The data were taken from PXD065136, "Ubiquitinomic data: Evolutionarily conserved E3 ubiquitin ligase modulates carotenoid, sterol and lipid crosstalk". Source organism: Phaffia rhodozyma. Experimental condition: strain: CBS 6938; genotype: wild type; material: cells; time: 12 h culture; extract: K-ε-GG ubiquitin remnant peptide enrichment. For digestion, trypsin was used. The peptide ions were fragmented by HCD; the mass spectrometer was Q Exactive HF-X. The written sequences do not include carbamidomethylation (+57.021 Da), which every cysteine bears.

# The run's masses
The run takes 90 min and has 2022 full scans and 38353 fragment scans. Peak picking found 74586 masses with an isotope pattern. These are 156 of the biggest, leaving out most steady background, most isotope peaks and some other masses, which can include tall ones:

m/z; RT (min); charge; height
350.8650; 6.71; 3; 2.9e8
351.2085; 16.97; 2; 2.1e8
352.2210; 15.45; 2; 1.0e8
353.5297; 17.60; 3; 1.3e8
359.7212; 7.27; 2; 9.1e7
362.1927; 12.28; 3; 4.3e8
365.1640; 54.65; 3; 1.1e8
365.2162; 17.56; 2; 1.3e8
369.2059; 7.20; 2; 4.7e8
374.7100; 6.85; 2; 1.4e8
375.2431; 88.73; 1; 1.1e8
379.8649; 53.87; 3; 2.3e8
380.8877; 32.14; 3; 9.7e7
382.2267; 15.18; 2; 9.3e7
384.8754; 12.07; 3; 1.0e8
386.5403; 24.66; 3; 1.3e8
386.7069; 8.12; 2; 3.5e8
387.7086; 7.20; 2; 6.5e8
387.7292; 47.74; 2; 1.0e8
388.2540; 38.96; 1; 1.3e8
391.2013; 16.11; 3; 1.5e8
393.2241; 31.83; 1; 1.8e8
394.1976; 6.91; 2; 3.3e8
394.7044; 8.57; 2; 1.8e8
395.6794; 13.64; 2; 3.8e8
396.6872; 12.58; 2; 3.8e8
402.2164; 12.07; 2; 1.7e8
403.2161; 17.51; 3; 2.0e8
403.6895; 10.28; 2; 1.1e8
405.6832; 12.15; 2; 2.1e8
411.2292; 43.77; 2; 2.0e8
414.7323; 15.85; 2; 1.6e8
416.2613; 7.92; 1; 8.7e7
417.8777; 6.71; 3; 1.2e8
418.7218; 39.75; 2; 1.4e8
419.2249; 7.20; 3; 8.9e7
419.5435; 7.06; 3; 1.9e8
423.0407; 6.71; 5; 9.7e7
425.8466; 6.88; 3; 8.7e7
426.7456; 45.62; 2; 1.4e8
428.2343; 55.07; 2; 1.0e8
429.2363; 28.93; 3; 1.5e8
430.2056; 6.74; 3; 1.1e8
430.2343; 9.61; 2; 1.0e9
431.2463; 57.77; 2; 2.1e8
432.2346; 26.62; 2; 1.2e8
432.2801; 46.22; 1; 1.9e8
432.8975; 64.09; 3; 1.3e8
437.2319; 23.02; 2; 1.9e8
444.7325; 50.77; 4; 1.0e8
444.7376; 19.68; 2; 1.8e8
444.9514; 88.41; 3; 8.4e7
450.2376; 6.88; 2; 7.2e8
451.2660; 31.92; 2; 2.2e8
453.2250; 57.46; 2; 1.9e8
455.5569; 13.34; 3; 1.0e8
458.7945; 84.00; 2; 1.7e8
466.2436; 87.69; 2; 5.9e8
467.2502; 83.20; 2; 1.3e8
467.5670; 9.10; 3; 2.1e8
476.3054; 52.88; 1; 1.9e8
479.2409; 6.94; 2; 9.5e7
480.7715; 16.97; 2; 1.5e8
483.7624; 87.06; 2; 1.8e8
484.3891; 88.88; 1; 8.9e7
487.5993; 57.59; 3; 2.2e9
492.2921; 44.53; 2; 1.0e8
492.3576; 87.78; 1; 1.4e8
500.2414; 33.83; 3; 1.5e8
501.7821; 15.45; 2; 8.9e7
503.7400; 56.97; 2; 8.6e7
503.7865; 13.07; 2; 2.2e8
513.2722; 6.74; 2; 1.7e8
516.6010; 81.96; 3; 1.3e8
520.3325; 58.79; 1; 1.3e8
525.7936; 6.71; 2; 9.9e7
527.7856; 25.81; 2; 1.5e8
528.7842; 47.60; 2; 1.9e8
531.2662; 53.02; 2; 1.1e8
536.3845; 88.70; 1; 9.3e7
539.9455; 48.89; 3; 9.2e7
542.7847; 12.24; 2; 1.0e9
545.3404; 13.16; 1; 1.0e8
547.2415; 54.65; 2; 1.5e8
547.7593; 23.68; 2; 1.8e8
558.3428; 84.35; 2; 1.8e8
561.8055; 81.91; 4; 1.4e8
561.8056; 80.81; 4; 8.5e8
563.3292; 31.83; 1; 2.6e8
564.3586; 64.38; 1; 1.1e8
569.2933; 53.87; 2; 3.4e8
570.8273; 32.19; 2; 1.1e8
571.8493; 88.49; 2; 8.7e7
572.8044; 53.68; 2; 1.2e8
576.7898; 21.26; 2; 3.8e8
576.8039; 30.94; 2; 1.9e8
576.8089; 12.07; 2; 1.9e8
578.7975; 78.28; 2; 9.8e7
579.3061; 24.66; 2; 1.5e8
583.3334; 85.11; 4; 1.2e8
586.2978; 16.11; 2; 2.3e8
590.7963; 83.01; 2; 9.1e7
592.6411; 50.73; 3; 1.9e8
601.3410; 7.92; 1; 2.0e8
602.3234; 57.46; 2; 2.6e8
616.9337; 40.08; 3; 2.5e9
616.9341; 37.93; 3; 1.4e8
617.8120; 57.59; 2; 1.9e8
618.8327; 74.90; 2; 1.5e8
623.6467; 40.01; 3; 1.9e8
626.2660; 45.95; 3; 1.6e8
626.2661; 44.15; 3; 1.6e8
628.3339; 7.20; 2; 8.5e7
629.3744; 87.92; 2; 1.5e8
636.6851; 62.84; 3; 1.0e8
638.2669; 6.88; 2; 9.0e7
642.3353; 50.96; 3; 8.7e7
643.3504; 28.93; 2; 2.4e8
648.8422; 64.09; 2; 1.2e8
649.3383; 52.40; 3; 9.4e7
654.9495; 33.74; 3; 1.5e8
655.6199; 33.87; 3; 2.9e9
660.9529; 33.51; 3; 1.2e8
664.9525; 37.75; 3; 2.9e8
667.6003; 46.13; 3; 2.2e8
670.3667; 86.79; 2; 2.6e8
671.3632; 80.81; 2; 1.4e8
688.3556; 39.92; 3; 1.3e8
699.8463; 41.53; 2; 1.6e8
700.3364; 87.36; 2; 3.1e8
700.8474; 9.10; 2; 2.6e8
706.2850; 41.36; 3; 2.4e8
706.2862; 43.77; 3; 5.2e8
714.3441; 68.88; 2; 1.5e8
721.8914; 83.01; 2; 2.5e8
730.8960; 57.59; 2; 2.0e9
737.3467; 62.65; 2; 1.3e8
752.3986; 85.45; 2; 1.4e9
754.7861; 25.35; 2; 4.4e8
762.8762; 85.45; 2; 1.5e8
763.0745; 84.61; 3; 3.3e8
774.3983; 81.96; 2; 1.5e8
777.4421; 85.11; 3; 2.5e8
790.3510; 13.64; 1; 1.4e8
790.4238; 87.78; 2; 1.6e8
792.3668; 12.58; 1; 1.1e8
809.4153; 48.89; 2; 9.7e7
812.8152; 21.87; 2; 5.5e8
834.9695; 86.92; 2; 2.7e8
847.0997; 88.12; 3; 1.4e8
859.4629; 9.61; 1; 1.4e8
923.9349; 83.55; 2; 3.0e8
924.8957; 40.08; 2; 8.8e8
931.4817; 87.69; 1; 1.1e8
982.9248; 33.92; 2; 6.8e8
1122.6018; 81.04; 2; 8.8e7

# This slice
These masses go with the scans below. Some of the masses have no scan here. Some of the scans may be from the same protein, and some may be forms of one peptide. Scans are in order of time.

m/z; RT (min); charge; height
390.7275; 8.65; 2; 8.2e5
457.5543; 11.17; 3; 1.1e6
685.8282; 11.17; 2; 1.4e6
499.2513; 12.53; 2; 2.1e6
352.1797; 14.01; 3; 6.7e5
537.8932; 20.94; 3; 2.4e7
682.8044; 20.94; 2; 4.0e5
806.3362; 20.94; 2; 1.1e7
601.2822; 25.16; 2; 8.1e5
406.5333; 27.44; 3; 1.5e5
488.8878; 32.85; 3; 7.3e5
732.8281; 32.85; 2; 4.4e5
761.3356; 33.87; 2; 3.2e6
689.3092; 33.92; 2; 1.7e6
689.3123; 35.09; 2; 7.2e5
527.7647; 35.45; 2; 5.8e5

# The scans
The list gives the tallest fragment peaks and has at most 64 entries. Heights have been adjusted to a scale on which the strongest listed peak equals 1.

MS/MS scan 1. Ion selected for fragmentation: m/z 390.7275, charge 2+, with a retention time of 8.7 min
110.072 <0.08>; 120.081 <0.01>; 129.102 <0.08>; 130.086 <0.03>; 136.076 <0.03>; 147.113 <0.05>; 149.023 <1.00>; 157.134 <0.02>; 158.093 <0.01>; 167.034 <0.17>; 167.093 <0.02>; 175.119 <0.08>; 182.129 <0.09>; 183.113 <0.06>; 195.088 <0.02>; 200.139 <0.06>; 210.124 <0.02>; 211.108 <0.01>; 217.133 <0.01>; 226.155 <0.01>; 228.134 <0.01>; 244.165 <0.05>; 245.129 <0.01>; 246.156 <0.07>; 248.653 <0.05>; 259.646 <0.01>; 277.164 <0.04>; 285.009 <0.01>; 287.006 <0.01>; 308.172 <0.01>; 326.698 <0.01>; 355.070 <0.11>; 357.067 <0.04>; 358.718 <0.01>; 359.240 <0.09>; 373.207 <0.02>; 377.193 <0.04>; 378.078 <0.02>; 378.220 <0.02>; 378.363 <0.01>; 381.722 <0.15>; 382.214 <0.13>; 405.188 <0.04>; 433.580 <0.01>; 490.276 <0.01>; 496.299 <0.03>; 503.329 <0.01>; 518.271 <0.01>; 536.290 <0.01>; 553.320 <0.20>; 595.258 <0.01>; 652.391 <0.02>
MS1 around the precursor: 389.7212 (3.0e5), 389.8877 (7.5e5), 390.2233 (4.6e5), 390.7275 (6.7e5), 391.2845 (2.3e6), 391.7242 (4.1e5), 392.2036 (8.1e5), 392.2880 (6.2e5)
Matched peaks: 110.072 -> imm. H; 158.093 -> y1-NH3+; 175.119 -> y1+; 200.139 -> a2+; 210.124 -> b2-H2O+; 211.108 -> b2-NH3+; 228.134 -> b2+; 246.156 -> y2+; 248.653 -> y4++; 277.164 -> y5++; 308.172 -> int(GHL); 326.698 -> y6++; 359.240 -> y3+; 381.722 -> precursor-H2O++; 382.214 -> precursor-NH3++; 405.188 -> b4-NH3+; 496.299 -> y4+; 518.271 -> b5-NH3+; 536.290 -> y5-NH3+; 553.320 -> y5+; 652.391 -> y6+
Proposed sequence: QVGHLAR, probability 99%
Source protein: Zinc knuckle domain protein (A0A0F7SHP6, Phaffia rhodozyma)

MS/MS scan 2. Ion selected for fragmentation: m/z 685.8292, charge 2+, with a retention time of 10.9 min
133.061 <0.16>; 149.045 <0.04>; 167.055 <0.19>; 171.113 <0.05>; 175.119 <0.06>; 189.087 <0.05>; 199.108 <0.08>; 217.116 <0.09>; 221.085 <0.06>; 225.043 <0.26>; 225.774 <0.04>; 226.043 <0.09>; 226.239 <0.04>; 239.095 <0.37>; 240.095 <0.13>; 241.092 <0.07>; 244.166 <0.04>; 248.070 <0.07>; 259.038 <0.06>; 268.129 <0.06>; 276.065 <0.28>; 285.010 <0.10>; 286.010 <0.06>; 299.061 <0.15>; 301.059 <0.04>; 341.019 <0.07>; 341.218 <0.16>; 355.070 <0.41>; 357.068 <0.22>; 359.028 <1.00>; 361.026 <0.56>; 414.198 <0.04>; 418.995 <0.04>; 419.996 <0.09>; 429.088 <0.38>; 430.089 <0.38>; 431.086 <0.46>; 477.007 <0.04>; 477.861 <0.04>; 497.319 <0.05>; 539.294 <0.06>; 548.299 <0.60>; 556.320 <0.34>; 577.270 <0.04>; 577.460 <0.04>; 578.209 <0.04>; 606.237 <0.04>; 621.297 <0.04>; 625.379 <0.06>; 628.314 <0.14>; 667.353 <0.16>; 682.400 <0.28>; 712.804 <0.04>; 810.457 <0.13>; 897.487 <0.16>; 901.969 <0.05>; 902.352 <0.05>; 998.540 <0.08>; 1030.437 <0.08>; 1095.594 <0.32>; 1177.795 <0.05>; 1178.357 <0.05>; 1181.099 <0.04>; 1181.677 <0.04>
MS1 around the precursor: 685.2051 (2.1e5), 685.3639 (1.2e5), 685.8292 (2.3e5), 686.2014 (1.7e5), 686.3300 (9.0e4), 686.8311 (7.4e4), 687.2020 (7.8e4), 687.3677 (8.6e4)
Matched peaks: 244.166 -> y2+; 248.070 -> a2+; 276.065 -> b2+; 341.218 -> y3+; 414.198 -> int(PTSQ); 497.319 -> y4+; 539.294 -> y11-H2O++; 548.299 -> y11++; 625.379 -> y6+; 628.314 -> y12++; 682.400 -> y7+; 810.457 -> y8+; 897.487 -> y9+; 998.540 -> y10+; 1030.437 -> b10+; 1095.594 -> y11+
Proposed sequence: DCPTSQGGARPPK, probability 99%
Source protein: Zinc knuckle domain protein (A0A0F7SHP6, Phaffia rhodozyma)

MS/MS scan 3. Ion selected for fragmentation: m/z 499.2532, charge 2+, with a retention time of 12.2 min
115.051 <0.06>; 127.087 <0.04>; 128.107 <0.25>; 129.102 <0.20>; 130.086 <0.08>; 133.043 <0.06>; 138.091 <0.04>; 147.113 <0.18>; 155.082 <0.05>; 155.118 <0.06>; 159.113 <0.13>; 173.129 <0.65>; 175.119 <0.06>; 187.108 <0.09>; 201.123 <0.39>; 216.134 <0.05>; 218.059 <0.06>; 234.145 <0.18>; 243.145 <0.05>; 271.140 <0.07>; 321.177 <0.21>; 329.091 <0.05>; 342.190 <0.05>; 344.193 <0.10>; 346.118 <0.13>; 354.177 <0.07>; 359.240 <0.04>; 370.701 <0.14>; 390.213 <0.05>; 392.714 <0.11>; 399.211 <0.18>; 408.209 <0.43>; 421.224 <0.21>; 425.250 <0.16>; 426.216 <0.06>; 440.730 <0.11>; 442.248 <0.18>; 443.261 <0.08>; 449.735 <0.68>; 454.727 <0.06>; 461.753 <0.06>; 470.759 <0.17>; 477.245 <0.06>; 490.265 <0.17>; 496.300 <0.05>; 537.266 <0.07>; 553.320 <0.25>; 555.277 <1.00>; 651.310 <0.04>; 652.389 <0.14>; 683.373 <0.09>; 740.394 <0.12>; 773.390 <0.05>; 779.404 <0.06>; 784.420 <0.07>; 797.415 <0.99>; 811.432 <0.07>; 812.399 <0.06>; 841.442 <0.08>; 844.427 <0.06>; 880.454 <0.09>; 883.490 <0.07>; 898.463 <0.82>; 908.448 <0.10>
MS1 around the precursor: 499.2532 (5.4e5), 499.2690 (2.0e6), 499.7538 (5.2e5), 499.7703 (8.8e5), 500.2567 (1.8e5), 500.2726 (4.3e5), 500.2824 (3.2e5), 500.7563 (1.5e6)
Relative to scan 1, this peptide measures about 217.05 Da heavier. Shared peaks include that scan's y1+, y3+, y4+, y5+ and y6+.
Matched peaks: 133.043 -> a1+; 175.119 -> y1+; 218.059 -> b2+; 329.091 -> b3-NH3+; 346.118 -> b3+; 359.240 -> y3+; 496.300 -> y4+; 553.320 -> y5+; 652.389 -> y6+
Proposed sequence: CGQVGHLAR, probability 90%
Source protein: Zinc knuckle domain protein (A0A0F7SHP6, Phaffia rhodozyma)

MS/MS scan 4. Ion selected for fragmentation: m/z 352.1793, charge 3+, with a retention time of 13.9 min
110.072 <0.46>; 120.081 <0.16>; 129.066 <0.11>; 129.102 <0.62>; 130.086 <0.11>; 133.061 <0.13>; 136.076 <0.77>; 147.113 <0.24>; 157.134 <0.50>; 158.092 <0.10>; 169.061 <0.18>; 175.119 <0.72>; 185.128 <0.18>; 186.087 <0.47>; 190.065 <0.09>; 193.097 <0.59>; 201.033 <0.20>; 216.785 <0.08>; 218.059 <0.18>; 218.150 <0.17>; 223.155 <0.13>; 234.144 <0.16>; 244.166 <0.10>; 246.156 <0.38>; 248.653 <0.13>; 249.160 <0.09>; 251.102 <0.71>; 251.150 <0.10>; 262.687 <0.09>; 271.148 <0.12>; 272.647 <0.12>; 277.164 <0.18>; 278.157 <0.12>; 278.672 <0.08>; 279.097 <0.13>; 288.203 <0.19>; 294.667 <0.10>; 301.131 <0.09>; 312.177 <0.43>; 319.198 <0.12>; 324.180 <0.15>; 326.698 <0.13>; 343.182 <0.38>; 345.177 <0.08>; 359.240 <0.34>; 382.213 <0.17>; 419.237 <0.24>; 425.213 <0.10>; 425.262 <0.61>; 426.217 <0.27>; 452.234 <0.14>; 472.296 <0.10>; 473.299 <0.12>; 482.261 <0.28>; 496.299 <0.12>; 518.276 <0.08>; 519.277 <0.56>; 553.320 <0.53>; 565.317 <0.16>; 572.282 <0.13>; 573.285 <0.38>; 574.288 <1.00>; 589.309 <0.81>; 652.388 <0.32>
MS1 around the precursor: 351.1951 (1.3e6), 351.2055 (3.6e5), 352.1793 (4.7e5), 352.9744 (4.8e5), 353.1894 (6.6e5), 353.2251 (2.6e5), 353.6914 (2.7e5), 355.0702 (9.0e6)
Relative to scan 3, this peptide measures about 57.02 Da heavier. Shared peaks include scan 3's y1+, y3+, y4+, y5+ and y6+.
Matched peaks: 110.072 -> imm. H; 158.092 -> y1-NH3+; 175.119 -> y1+; 190.065 -> a2+; 218.059 -> b2+; 246.156 -> y2+; 248.653 -> y4++; 277.164 -> y5++; 326.698 -> y6++; 359.240 -> y3+; 382.213 -> y7-NH3++; 419.237 -> y8++; 496.299 -> y4+; 553.320 -> y5+; 652.388 -> y6+
Proposed sequence: GCGQVGHLAR, probability 99%
Source protein: Zinc knuckle domain protein (A0A0F7SHP6, Phaffia rhodozyma)

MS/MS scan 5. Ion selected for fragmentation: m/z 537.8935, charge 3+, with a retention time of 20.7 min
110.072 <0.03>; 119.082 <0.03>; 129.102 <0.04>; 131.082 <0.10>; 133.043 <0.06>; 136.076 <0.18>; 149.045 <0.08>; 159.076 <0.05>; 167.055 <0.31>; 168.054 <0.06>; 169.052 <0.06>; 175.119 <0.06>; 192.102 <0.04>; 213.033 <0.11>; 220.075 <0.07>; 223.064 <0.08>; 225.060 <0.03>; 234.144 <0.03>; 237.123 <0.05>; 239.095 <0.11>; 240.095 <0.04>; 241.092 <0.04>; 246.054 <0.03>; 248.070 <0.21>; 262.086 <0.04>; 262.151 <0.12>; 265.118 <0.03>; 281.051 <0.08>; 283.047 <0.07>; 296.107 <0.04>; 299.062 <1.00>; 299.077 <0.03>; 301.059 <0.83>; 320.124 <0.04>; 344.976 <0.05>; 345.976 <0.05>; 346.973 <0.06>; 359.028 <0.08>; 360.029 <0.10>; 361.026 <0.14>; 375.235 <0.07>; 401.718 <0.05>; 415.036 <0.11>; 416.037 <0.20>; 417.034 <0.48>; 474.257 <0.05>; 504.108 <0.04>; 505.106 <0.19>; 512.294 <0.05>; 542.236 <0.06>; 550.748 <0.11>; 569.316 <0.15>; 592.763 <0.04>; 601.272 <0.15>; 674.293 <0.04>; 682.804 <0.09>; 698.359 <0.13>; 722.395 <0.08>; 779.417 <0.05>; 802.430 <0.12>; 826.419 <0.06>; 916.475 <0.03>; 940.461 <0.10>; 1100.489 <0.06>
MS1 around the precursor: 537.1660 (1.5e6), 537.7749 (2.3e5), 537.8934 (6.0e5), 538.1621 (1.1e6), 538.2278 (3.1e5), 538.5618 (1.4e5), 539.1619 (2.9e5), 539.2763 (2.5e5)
Matched peaks: 110.072 -> imm. H; 133.043 -> imm. C(cam); 136.076 -> imm. Y; 175.119 -> y1+; 220.075 -> a2+; 248.070 -> b2+; 262.151 -> y2+; 375.235 -> y3+; 512.294 -> y4+; 542.236 -> y9-NH3++; 550.748 -> y9++; 569.316 -> y5+; 592.763 -> y10-NH3++; 601.272 -> y10++; 674.293 -> y11-NH3++; 682.804 -> y11++; 698.359 -> y6+; 826.419 -> y7+; 940.461 -> y8+; 1100.489 -> y9+
Proposed sequence: SCYTCNQEGHISR, probability 99%
Source protein: Zinc knuckle domain protein (A0A0F7SHP6, Phaffia rhodozyma)

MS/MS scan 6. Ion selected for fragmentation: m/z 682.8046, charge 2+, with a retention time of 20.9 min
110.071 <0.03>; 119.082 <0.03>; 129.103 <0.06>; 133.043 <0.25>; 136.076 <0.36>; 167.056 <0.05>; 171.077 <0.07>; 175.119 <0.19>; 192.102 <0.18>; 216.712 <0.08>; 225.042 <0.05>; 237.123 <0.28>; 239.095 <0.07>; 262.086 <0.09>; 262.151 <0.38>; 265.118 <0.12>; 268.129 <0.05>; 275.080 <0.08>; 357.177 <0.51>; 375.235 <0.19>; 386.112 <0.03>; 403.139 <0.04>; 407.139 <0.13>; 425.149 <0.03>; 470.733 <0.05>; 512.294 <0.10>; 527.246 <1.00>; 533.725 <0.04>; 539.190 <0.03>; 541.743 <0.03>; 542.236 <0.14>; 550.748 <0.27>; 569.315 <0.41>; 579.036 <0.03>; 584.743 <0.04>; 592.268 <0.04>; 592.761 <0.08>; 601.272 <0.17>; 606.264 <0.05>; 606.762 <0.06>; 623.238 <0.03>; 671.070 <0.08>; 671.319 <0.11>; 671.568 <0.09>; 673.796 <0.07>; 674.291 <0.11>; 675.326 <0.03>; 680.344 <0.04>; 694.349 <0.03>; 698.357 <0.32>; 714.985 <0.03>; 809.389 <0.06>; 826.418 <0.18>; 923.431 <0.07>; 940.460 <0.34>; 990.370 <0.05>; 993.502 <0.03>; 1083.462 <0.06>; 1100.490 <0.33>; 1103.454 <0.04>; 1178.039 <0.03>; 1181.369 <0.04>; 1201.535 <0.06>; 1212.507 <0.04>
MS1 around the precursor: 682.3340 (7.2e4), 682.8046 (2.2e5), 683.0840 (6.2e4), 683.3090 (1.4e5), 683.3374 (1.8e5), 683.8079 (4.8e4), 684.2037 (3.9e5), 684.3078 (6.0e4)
Against scan 5, this peptide measures about 247.06 Da lighter. The two peak together, so the shorter may have broken off the longer in the ion source. The peaks in common include that scan's y4+, y5+, y6+, y7+, y8+, y9+, y9++ and y10++.
Matched peaks: 110.071 -> imm. H; 133.043 -> imm. C(cam); 136.076 -> imm. Y; 175.119 -> y1+; 237.123 -> a2+; 262.086 -> int(TC); 262.151 -> y2+; 265.118 -> b2+; 275.080 -> int(CN); 375.235 -> y3+; 403.139 -> int(CNQ); 407.139 -> b3-H2O+; 425.149 -> b3+; 470.733 -> y8++; 512.294 -> y4+; 539.190 -> b4+; 541.743 -> y9-H2O++; 542.236 -> y9-NH3++; 550.748 -> y9++; 569.315 -> y5+; 592.268 -> y10-H2O++; 592.761 -> y10-NH3++; 601.272 -> y10++; 673.796 -> precursor-H2O++; 674.291 -> precursor-NH3++; 680.344 -> y6-H2O+; 698.357 -> y6+; 809.389 -> y7-NH3+; 826.418 -> y7+; 923.431 -> y8-NH3+; 940.460 -> y8+; 990.370 -> b8+; 1083.462 -> y9-NH3+; 1100.490 -> y9+; 1103.454 -> b9+; 1201.535 -> y10+
Proposed sequence: YTCNQEGHISR, probability 99%
Source protein: Zinc knuckle domain protein (A0A0F7SHP6, Phaffia rhodozyma)

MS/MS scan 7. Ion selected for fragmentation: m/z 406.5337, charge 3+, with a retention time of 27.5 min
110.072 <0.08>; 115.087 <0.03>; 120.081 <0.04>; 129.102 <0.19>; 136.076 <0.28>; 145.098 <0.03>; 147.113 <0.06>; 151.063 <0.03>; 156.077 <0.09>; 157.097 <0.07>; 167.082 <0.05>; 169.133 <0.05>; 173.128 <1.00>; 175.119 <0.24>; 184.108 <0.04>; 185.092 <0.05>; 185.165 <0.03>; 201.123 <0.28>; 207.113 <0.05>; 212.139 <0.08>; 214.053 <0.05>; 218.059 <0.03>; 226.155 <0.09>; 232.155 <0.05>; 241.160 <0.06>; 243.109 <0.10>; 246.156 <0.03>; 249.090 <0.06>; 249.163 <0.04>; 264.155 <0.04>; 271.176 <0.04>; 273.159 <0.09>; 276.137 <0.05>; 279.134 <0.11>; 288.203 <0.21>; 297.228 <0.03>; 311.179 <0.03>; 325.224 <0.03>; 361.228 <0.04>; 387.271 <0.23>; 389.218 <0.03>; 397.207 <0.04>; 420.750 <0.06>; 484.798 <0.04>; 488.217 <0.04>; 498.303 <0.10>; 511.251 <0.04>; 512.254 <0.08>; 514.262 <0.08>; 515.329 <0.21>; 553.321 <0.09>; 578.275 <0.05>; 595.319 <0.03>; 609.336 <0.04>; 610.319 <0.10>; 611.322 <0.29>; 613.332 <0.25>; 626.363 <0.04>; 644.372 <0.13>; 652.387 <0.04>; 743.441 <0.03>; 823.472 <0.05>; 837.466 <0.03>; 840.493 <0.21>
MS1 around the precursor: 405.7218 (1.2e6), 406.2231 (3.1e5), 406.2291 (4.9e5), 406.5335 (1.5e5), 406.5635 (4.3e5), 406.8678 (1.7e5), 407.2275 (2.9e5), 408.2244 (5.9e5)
Against scan 4, this peptide measures about 163.06 Da heavier. The peaks in common include scan 4's y1+, y2+, y5+ and y6+.
Matched peaks: 110.072 -> imm. H; 136.076 -> imm. Y; 175.119 -> y1+; 246.156 -> y2+; 553.321 -> y5+; 652.387 -> y6+; 837.466 -> y8+
Proposed sequence: YGCGQVGHLAR, probability 65%; or another sequence or form, probability 35%
Source protein: Zinc knuckle domain protein (A0A0F7SHP6, Phaffia rhodozyma), if the peptide is right

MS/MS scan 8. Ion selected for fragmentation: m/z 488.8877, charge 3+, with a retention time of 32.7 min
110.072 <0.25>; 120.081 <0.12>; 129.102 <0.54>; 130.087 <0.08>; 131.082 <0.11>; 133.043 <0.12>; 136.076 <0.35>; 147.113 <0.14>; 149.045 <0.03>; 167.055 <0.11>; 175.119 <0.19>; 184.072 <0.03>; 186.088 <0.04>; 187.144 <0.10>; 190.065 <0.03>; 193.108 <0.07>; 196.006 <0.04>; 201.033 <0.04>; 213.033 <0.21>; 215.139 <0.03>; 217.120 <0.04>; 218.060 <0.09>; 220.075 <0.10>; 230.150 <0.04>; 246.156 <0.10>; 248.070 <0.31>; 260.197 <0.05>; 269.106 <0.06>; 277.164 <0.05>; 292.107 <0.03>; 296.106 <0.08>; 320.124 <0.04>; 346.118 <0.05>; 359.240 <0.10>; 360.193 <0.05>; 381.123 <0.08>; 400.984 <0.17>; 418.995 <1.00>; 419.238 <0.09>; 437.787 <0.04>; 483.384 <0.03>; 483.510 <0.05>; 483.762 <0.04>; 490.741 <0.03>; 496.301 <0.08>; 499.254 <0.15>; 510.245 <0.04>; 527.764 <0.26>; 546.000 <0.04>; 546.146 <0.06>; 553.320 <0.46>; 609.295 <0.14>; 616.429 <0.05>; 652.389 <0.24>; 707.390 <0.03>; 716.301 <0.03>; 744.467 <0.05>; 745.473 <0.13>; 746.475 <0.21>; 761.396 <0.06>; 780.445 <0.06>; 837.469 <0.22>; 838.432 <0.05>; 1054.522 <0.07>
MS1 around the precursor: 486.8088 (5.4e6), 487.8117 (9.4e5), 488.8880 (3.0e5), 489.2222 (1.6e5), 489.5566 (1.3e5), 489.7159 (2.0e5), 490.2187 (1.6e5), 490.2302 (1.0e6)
Compared with scan 4, this peptide measures about 410.13 Da heavier. Recurring here: that scan's y1+, y2+, y3+, y4+, y5+, y5++, y6+ and y8++.
Matched peaks: 110.072 -> imm. H; 133.043 -> imm. C(cam); 136.076 -> imm. Y; 175.119 -> y1+; 186.088 -> int(GQ); 190.065 -> int(GC-CO); 218.060 -> int(GC); 220.075 -> a2+; 246.156 -> y2+; 248.070 -> b2+; 277.164 -> y5++; 346.118 -> int(CGQ); 359.240 -> y3+; 381.123 -> int(CYG); 419.238 -> y8++; 490.741 -> y9-NH3++; 496.301 -> y4+; 499.254 -> y9++; 527.764 -> y10++; 553.320 -> y5+; 609.295 -> y11++; 652.389 -> y6+; 780.445 -> y7+; 837.469 -> y8+; 1054.522 -> y10+
Proposed sequence: SCYGCGQVGHLAR, probability 99%
Source protein: Zinc knuckle domain protein (A0A0F7SHP6, Phaffia rhodozyma)

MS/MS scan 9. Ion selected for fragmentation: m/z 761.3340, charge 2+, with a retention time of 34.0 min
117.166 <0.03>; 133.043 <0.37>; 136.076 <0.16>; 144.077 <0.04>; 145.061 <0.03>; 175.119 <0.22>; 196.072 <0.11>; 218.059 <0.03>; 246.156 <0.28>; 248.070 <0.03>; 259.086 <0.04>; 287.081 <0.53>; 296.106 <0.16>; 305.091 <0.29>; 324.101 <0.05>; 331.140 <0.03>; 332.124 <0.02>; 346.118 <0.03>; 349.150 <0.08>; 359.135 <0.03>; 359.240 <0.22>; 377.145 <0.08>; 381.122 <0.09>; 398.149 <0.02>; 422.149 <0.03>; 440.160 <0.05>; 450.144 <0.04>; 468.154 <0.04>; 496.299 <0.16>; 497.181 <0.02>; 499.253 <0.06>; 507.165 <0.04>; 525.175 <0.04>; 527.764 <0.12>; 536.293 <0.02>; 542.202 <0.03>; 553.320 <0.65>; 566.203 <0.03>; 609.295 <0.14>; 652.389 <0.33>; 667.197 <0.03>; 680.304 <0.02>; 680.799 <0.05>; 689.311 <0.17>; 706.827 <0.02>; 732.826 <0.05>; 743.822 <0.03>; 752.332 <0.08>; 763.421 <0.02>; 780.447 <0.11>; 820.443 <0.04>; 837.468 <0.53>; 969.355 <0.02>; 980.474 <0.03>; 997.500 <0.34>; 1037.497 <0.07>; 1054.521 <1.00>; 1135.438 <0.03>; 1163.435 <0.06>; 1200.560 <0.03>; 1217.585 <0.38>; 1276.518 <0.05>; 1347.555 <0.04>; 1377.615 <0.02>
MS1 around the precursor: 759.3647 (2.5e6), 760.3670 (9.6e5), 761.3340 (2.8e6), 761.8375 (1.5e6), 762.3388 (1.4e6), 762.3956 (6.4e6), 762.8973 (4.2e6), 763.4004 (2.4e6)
Relative to scan 8, the neutral mass is about 57.01 Da heavier. Shared peaks include scan 8's y5+, y6+, y7+, y8+, y9++, y10+, y10++ and y11++.
Matched peaks: 133.043 -> imm. C(cam); 136.076 -> imm. Y; 145.061 -> b2+; 175.119 -> y1+; 218.059 -> int(GC); 246.156 -> y2+; 248.070 -> int(SC); 287.081 -> b3-H2O+; 296.106 -> int(CY-CO); 305.091 -> b3+; 324.101 -> int(CY); 346.118 -> int(CGQ); 359.240 -> y3+; 381.122 -> int(CYG); 440.160 -> a4+; 450.144 -> b4-H2O+; 468.154 -> b4+; 496.299 -> y4+; 497.181 -> a5+; 499.253 -> y9++; 507.165 -> b5-H2O+; 525.175 -> b5+; 527.764 -> y10++; 536.293 -> y5-NH3+; 553.320 -> y5+; 609.295 -> y11++; 652.389 -> y6+; 667.197 -> b6-H2O+; 680.799 -> y12-NH3++; 689.311 -> y12++; 732.826 -> y13++; 752.332 -> precursor-H2O++; 763.421 -> y7-NH3+; 780.447 -> y7+; 820.443 -> y8-NH3+; 837.468 -> y8+; 969.355 -> b9+; 980.474 -> y9-NH3+; 997.500 -> y9+; 1037.497 -> y10-NH3+; 1054.521 -> y10+; 1135.438 -> a11+; 1163.435 -> b11+; 1200.560 -> y11-NH3+; 1217.585 -> y11+; 1276.518 -> b12+; 1347.555 -> b13+; 1377.615 -> y12+
Proposed sequence: GSCYGCGQVGHLAR, probability 90%
Source protein: Zinc knuckle domain protein (A0A0F7SHP6, Phaffia rhodozyma)

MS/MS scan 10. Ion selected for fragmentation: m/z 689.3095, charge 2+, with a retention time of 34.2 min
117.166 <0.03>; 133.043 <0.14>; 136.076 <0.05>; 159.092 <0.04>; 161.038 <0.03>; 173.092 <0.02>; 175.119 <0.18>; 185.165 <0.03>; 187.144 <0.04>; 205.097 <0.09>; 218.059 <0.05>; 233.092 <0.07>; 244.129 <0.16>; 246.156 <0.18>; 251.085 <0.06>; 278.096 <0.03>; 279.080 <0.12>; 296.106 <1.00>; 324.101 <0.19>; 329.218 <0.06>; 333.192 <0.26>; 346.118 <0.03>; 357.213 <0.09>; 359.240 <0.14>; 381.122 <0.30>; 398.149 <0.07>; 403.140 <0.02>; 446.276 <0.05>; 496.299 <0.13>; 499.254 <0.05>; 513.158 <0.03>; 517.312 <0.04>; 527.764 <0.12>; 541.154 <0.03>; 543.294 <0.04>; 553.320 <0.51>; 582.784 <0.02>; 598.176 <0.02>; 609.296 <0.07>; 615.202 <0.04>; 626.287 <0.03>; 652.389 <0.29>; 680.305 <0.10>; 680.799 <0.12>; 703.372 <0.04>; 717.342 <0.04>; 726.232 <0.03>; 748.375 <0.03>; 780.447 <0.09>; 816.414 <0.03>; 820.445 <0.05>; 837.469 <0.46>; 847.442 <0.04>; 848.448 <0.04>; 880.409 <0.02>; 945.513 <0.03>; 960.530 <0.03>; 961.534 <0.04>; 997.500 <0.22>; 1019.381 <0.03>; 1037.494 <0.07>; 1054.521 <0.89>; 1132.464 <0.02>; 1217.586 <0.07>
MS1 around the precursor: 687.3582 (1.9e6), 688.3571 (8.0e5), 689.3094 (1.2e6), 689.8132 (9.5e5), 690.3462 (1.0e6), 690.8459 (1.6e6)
Relative to scan 8, the neutral mass is about 87.04 Da lighter. Recurring here: scan 8's y5+, y6+, y7+, y8+, y9++, y10+, y10++ and y11++.
Matched peaks: 133.043 -> a1+; 136.076 -> imm. Y; 175.119 -> y1+; 218.059 -> int(GC); 246.156 -> y2+; 296.106 -> a2+; 324.101 -> b2+; 346.118 -> int(CGQ); 359.240 -> y3+; 381.122 -> b3+; 403.140 -> int(GCGQ); 496.299 -> y4+; 499.254 -> y9++; 513.158 -> a4+; 527.764 -> y10++; 541.154 -> b4+; 553.320 -> y5+; 598.176 -> b5+; 609.296 -> y11++; 652.389 -> y6+; 680.305 -> precursor-H2O++; 680.799 -> precursor-NH3++; 726.232 -> b6+; 780.447 -> y7+; 820.445 -> y8-NH3+; 837.469 -> y8+; 997.500 -> y9+; 1019.381 -> b9+; 1037.494 -> y10-NH3+; 1054.521 -> y10+; 1132.464 -> b10+; 1217.586 -> y11+
Proposed sequence: CYGCGQVGHLAR, probability 99%
Source protein: Zinc knuckle domain protein (A0A0F7SHP6, Phaffia rhodozyma)

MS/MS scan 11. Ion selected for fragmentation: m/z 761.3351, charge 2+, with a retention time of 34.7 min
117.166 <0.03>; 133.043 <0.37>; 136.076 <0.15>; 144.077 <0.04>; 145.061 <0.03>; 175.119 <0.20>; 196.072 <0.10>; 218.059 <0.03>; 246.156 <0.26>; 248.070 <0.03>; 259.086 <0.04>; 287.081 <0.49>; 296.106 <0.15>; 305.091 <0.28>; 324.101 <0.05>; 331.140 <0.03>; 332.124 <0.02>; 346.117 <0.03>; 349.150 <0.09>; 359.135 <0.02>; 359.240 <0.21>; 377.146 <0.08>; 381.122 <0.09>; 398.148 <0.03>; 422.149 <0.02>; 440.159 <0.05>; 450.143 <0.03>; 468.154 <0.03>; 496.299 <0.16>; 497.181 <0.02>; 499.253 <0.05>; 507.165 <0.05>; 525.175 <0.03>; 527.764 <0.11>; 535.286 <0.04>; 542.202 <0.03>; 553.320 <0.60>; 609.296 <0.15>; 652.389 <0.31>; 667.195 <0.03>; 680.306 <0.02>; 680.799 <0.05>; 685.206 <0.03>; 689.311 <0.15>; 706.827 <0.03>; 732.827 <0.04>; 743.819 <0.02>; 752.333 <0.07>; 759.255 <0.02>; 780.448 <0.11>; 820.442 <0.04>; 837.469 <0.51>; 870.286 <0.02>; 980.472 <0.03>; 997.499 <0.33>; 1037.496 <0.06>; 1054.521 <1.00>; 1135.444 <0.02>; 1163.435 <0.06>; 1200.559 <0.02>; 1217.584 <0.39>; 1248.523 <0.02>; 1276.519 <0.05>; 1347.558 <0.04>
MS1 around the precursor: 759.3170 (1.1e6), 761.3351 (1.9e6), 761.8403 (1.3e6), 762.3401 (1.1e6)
The same precursor as scan 9. Recurring here: that scan's y9+, y9++, y10+, y10++, y11+, y11++, y12++ and y13++.
Matched peaks: 133.043 -> imm. C(cam); 136.076 -> imm. Y; 145.061 -> b2+; 175.119 -> y1+; 218.059 -> int(GC); 246.156 -> y2+; 248.070 -> int(SC); 287.081 -> b3-H2O+; 296.106 -> int(CY-CO); 305.091 -> b3+; 324.101 -> int(CY); 346.117 -> int(CGQ); 359.240 -> y3+; 381.122 -> int(CYG); 440.159 -> a4+; 450.143 -> b4-H2O+; 468.154 -> b4+; 496.299 -> y4+; 497.181 -> a5+; 499.253 -> y9++; 507.165 -> b5-H2O+; 525.175 -> b5+; 527.764 -> y10++; 553.320 -> y5+; 609.296 -> y11++; 652.389 -> y6+; 667.195 -> b6-H2O+; 680.799 -> y12-NH3++; 685.206 -> b6+; 689.311 -> y12++; 732.827 -> y13++; 752.333 -> precursor-H2O++; 780.448 -> y7+; 820.442 -> y8-NH3+; 837.469 -> y8+; 870.286 -> b8+; 980.472 -> y9-NH3+; 997.499 -> y9+; 1037.496 -> y10-NH3+; 1054.521 -> y10+; 1135.444 -> a11+; 1163.435 -> b11+; 1200.559 -> y11-NH3+; 1217.584 -> y11+; 1248.523 -> a12+; 1276.519 -> b12+; 1347.558 -> b13+
Proposed sequence: GSCYGCGQVGHLAR, probability 99%
Source protein: Zinc knuckle domain protein (A0A0F7SHP6, Phaffia rhodozyma)

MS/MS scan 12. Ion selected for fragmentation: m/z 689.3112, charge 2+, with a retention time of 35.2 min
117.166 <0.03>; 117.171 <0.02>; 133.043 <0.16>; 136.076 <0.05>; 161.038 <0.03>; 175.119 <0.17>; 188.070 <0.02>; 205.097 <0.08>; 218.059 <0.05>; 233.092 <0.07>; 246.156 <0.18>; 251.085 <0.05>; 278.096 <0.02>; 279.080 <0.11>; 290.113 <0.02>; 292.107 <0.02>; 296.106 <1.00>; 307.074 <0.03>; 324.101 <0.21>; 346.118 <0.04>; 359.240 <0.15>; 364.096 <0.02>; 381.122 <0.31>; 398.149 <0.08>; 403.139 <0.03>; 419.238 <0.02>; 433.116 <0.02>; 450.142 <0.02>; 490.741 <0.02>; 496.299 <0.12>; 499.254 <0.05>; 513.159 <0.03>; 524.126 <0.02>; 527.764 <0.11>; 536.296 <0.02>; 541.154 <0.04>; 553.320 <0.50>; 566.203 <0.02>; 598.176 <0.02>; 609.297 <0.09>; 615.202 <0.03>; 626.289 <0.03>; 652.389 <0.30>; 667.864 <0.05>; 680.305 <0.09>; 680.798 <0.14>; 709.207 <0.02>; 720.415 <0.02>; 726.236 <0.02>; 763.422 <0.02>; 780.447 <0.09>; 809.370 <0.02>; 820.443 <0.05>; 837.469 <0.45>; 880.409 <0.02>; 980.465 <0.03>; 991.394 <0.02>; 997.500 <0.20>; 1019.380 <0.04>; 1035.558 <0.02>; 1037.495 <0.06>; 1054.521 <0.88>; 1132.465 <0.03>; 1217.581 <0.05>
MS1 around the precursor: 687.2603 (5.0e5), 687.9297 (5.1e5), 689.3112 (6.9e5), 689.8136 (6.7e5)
The same precursor as scan 10. Recurring here: scan 10's y7+, y8+, y9+, y9++, y10+, y10++, y11+ and y11++.
Matched peaks: 133.043 -> a1+; 136.076 -> imm. Y; 175.119 -> y1+; 218.059 -> int(GC); 246.156 -> y2+; 296.106 -> a2+; 324.101 -> b2+; 346.118 -> int(CGQ); 359.240 -> y3+; 381.122 -> b3+; 403.139 -> int(GCGQ); 419.238 -> y8++; 490.741 -> y9-NH3++; 496.299 -> y4+; 499.254 -> y9++; 513.159 -> a4+; 527.764 -> y10++; 536.296 -> y5-NH3+; 541.154 -> b4+; 553.320 -> y5+; 598.176 -> b5+; 609.297 -> y11++; 652.389 -> y6+; 680.305 -> precursor-H2O++; 680.798 -> precursor-NH3++; 709.207 -> b6-NH3+; 726.236 -> b6+; 763.422 -> y7-NH3+; 780.447 -> y7+; 820.443 -> y8-NH3+; 837.469 -> y8+; 980.465 -> y9-NH3+; 991.394 -> a9+; 997.500 -> y9+; 1019.380 -> b9+; 1037.495 -> y10-NH3+; 1054.521 -> y10+; 1132.465 -> b10+; 1217.581 -> y11+
Proposed sequence: CYGCGQVGHLAR, probability 99%
Source protein: Zinc knuckle domain protein (A0A0F7SHP6, Phaffia rhodozyma)

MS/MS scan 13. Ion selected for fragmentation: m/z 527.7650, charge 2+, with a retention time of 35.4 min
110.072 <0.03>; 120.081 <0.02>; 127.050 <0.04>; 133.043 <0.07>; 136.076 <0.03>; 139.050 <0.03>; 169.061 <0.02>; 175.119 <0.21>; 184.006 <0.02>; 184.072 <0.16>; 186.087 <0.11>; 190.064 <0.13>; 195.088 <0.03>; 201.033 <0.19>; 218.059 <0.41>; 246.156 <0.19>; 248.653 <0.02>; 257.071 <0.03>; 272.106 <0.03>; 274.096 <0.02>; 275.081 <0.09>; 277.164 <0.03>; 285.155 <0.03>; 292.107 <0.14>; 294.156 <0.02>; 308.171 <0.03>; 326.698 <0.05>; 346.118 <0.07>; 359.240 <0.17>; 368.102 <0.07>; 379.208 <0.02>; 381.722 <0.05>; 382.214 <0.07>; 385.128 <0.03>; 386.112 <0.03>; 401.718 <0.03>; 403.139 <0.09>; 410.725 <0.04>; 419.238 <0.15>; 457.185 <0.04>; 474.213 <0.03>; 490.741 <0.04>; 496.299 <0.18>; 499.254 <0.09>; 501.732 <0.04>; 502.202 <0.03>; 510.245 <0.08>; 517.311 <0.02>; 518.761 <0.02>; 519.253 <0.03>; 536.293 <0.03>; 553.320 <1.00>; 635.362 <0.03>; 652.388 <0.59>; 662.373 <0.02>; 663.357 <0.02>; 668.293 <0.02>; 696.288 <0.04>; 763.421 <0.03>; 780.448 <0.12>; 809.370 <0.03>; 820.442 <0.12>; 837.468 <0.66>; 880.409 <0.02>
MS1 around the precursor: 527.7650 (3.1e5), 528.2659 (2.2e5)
The same neutral mass as scan 4, at another charge, but 22 min later. Shared peaks include scan 4's y2+, y3+, y4+, y5+, y5++, y6+, y6++ and y8++.
Matched peaks: 110.072 -> imm. H; 133.043 -> imm. C(cam); 175.119 -> y1+; 186.087 -> int(GQ); 190.064 -> a2+; 195.088 -> int(GH); 218.059 -> b2+; 246.156 -> y2+; 257.071 -> b3-H2O+; 275.081 -> b3+; 277.164 -> y5++; 285.155 -> int(GQV); 294.156 -> int(VGH); 308.171 -> int(GHL); 326.698 -> y6++; 346.118 -> int(CGQ); 359.240 -> y3+; 379.208 -> int(GHLA); 382.214 -> y7-NH3++; 385.128 -> b4-H2O+; 386.112 -> b4-NH3+; 403.139 -> b4+; 410.725 -> y8-NH3++; 419.238 -> y8++; 490.741 -> y9-NH3++; 496.299 -> y4+; 499.254 -> y9++; 518.761 -> precursor-H2O++; 519.253 -> precursor-NH3++; 536.293 -> y5-NH3+; 553.320 -> y5+; 635.362 -> y6-NH3+; 652.388 -> y6+; 668.293 -> a7+; 696.288 -> b7+; 763.421 -> y7-NH3+; 780.448 -> y7+; 809.370 -> b8+; 820.442 -> y8-NH3+; 837.468 -> y8+; 880.409 -> b9+
Proposed sequence: GCGQVGHLAR, probability 99%
Source protein: Zinc knuckle domain protein (A0A0F7SHP6, Phaffia rhodozyma)

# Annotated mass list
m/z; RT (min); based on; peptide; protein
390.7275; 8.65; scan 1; QVGHLAR; Zinc knuckle domain protein (A0A0F7SHP6)
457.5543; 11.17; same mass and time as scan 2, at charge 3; DCPTSQGGARPPK; Zinc knuckle domain protein (A0A0F7SHP6)
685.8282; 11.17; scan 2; DCPTSQGGARPPK; Zinc knuckle domain protein (A0A0F7SHP6)
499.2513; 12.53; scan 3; CGQVGHLAR; Zinc knuckle domain protein (A0A0F7SHP6)
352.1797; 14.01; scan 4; GCGQVGHLAR; Zinc knuckle domain protein (A0A0F7SHP6)
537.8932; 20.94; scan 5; SCYTCNQEGHISR; Zinc knuckle domain protein (A0A0F7SHP6)
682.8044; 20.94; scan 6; YTCNQEGHISR; Zinc knuckle domain protein (A0A0F7SHP6)
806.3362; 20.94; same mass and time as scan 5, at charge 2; SCYTCNQEGHISR; Zinc knuckle domain protein (A0A0F7SHP6)
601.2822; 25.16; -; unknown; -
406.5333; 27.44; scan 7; YGCGQVGHLAR (uncertain); Zinc knuckle domain protein (A0A0F7SHP6), if the peptide is right
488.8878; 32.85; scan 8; SCYGCGQVGHLAR; Zinc knuckle domain protein (A0A0F7SHP6)
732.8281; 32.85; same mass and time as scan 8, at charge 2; SCYGCGQVGHLAR; Zinc knuckle domain protein (A0A0F7SHP6)
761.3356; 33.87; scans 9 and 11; GSCYGCGQVGHLAR; Zinc knuckle domain protein (A0A0F7SHP6)
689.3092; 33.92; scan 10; CYGCGQVGHLAR; Zinc knuckle domain protein (A0A0F7SHP6)
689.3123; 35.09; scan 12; CYGCGQVGHLAR; Zinc knuckle domain protein (A0A0F7SHP6)
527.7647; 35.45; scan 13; GCGQVGHLAR; Zinc knuckle domain protein (A0A0F7SHP6)

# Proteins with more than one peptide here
- Scans 1, 2, 3, 4, 5, 6, 8, 9, 10, 11, 12 and 13: 9 peptides of Zinc knuckle domain protein (A0A0F7SHP6, Phaffia rhodozyma). These scans cover residues 139-178 of its 187 residues. Scan 7 may belong here too.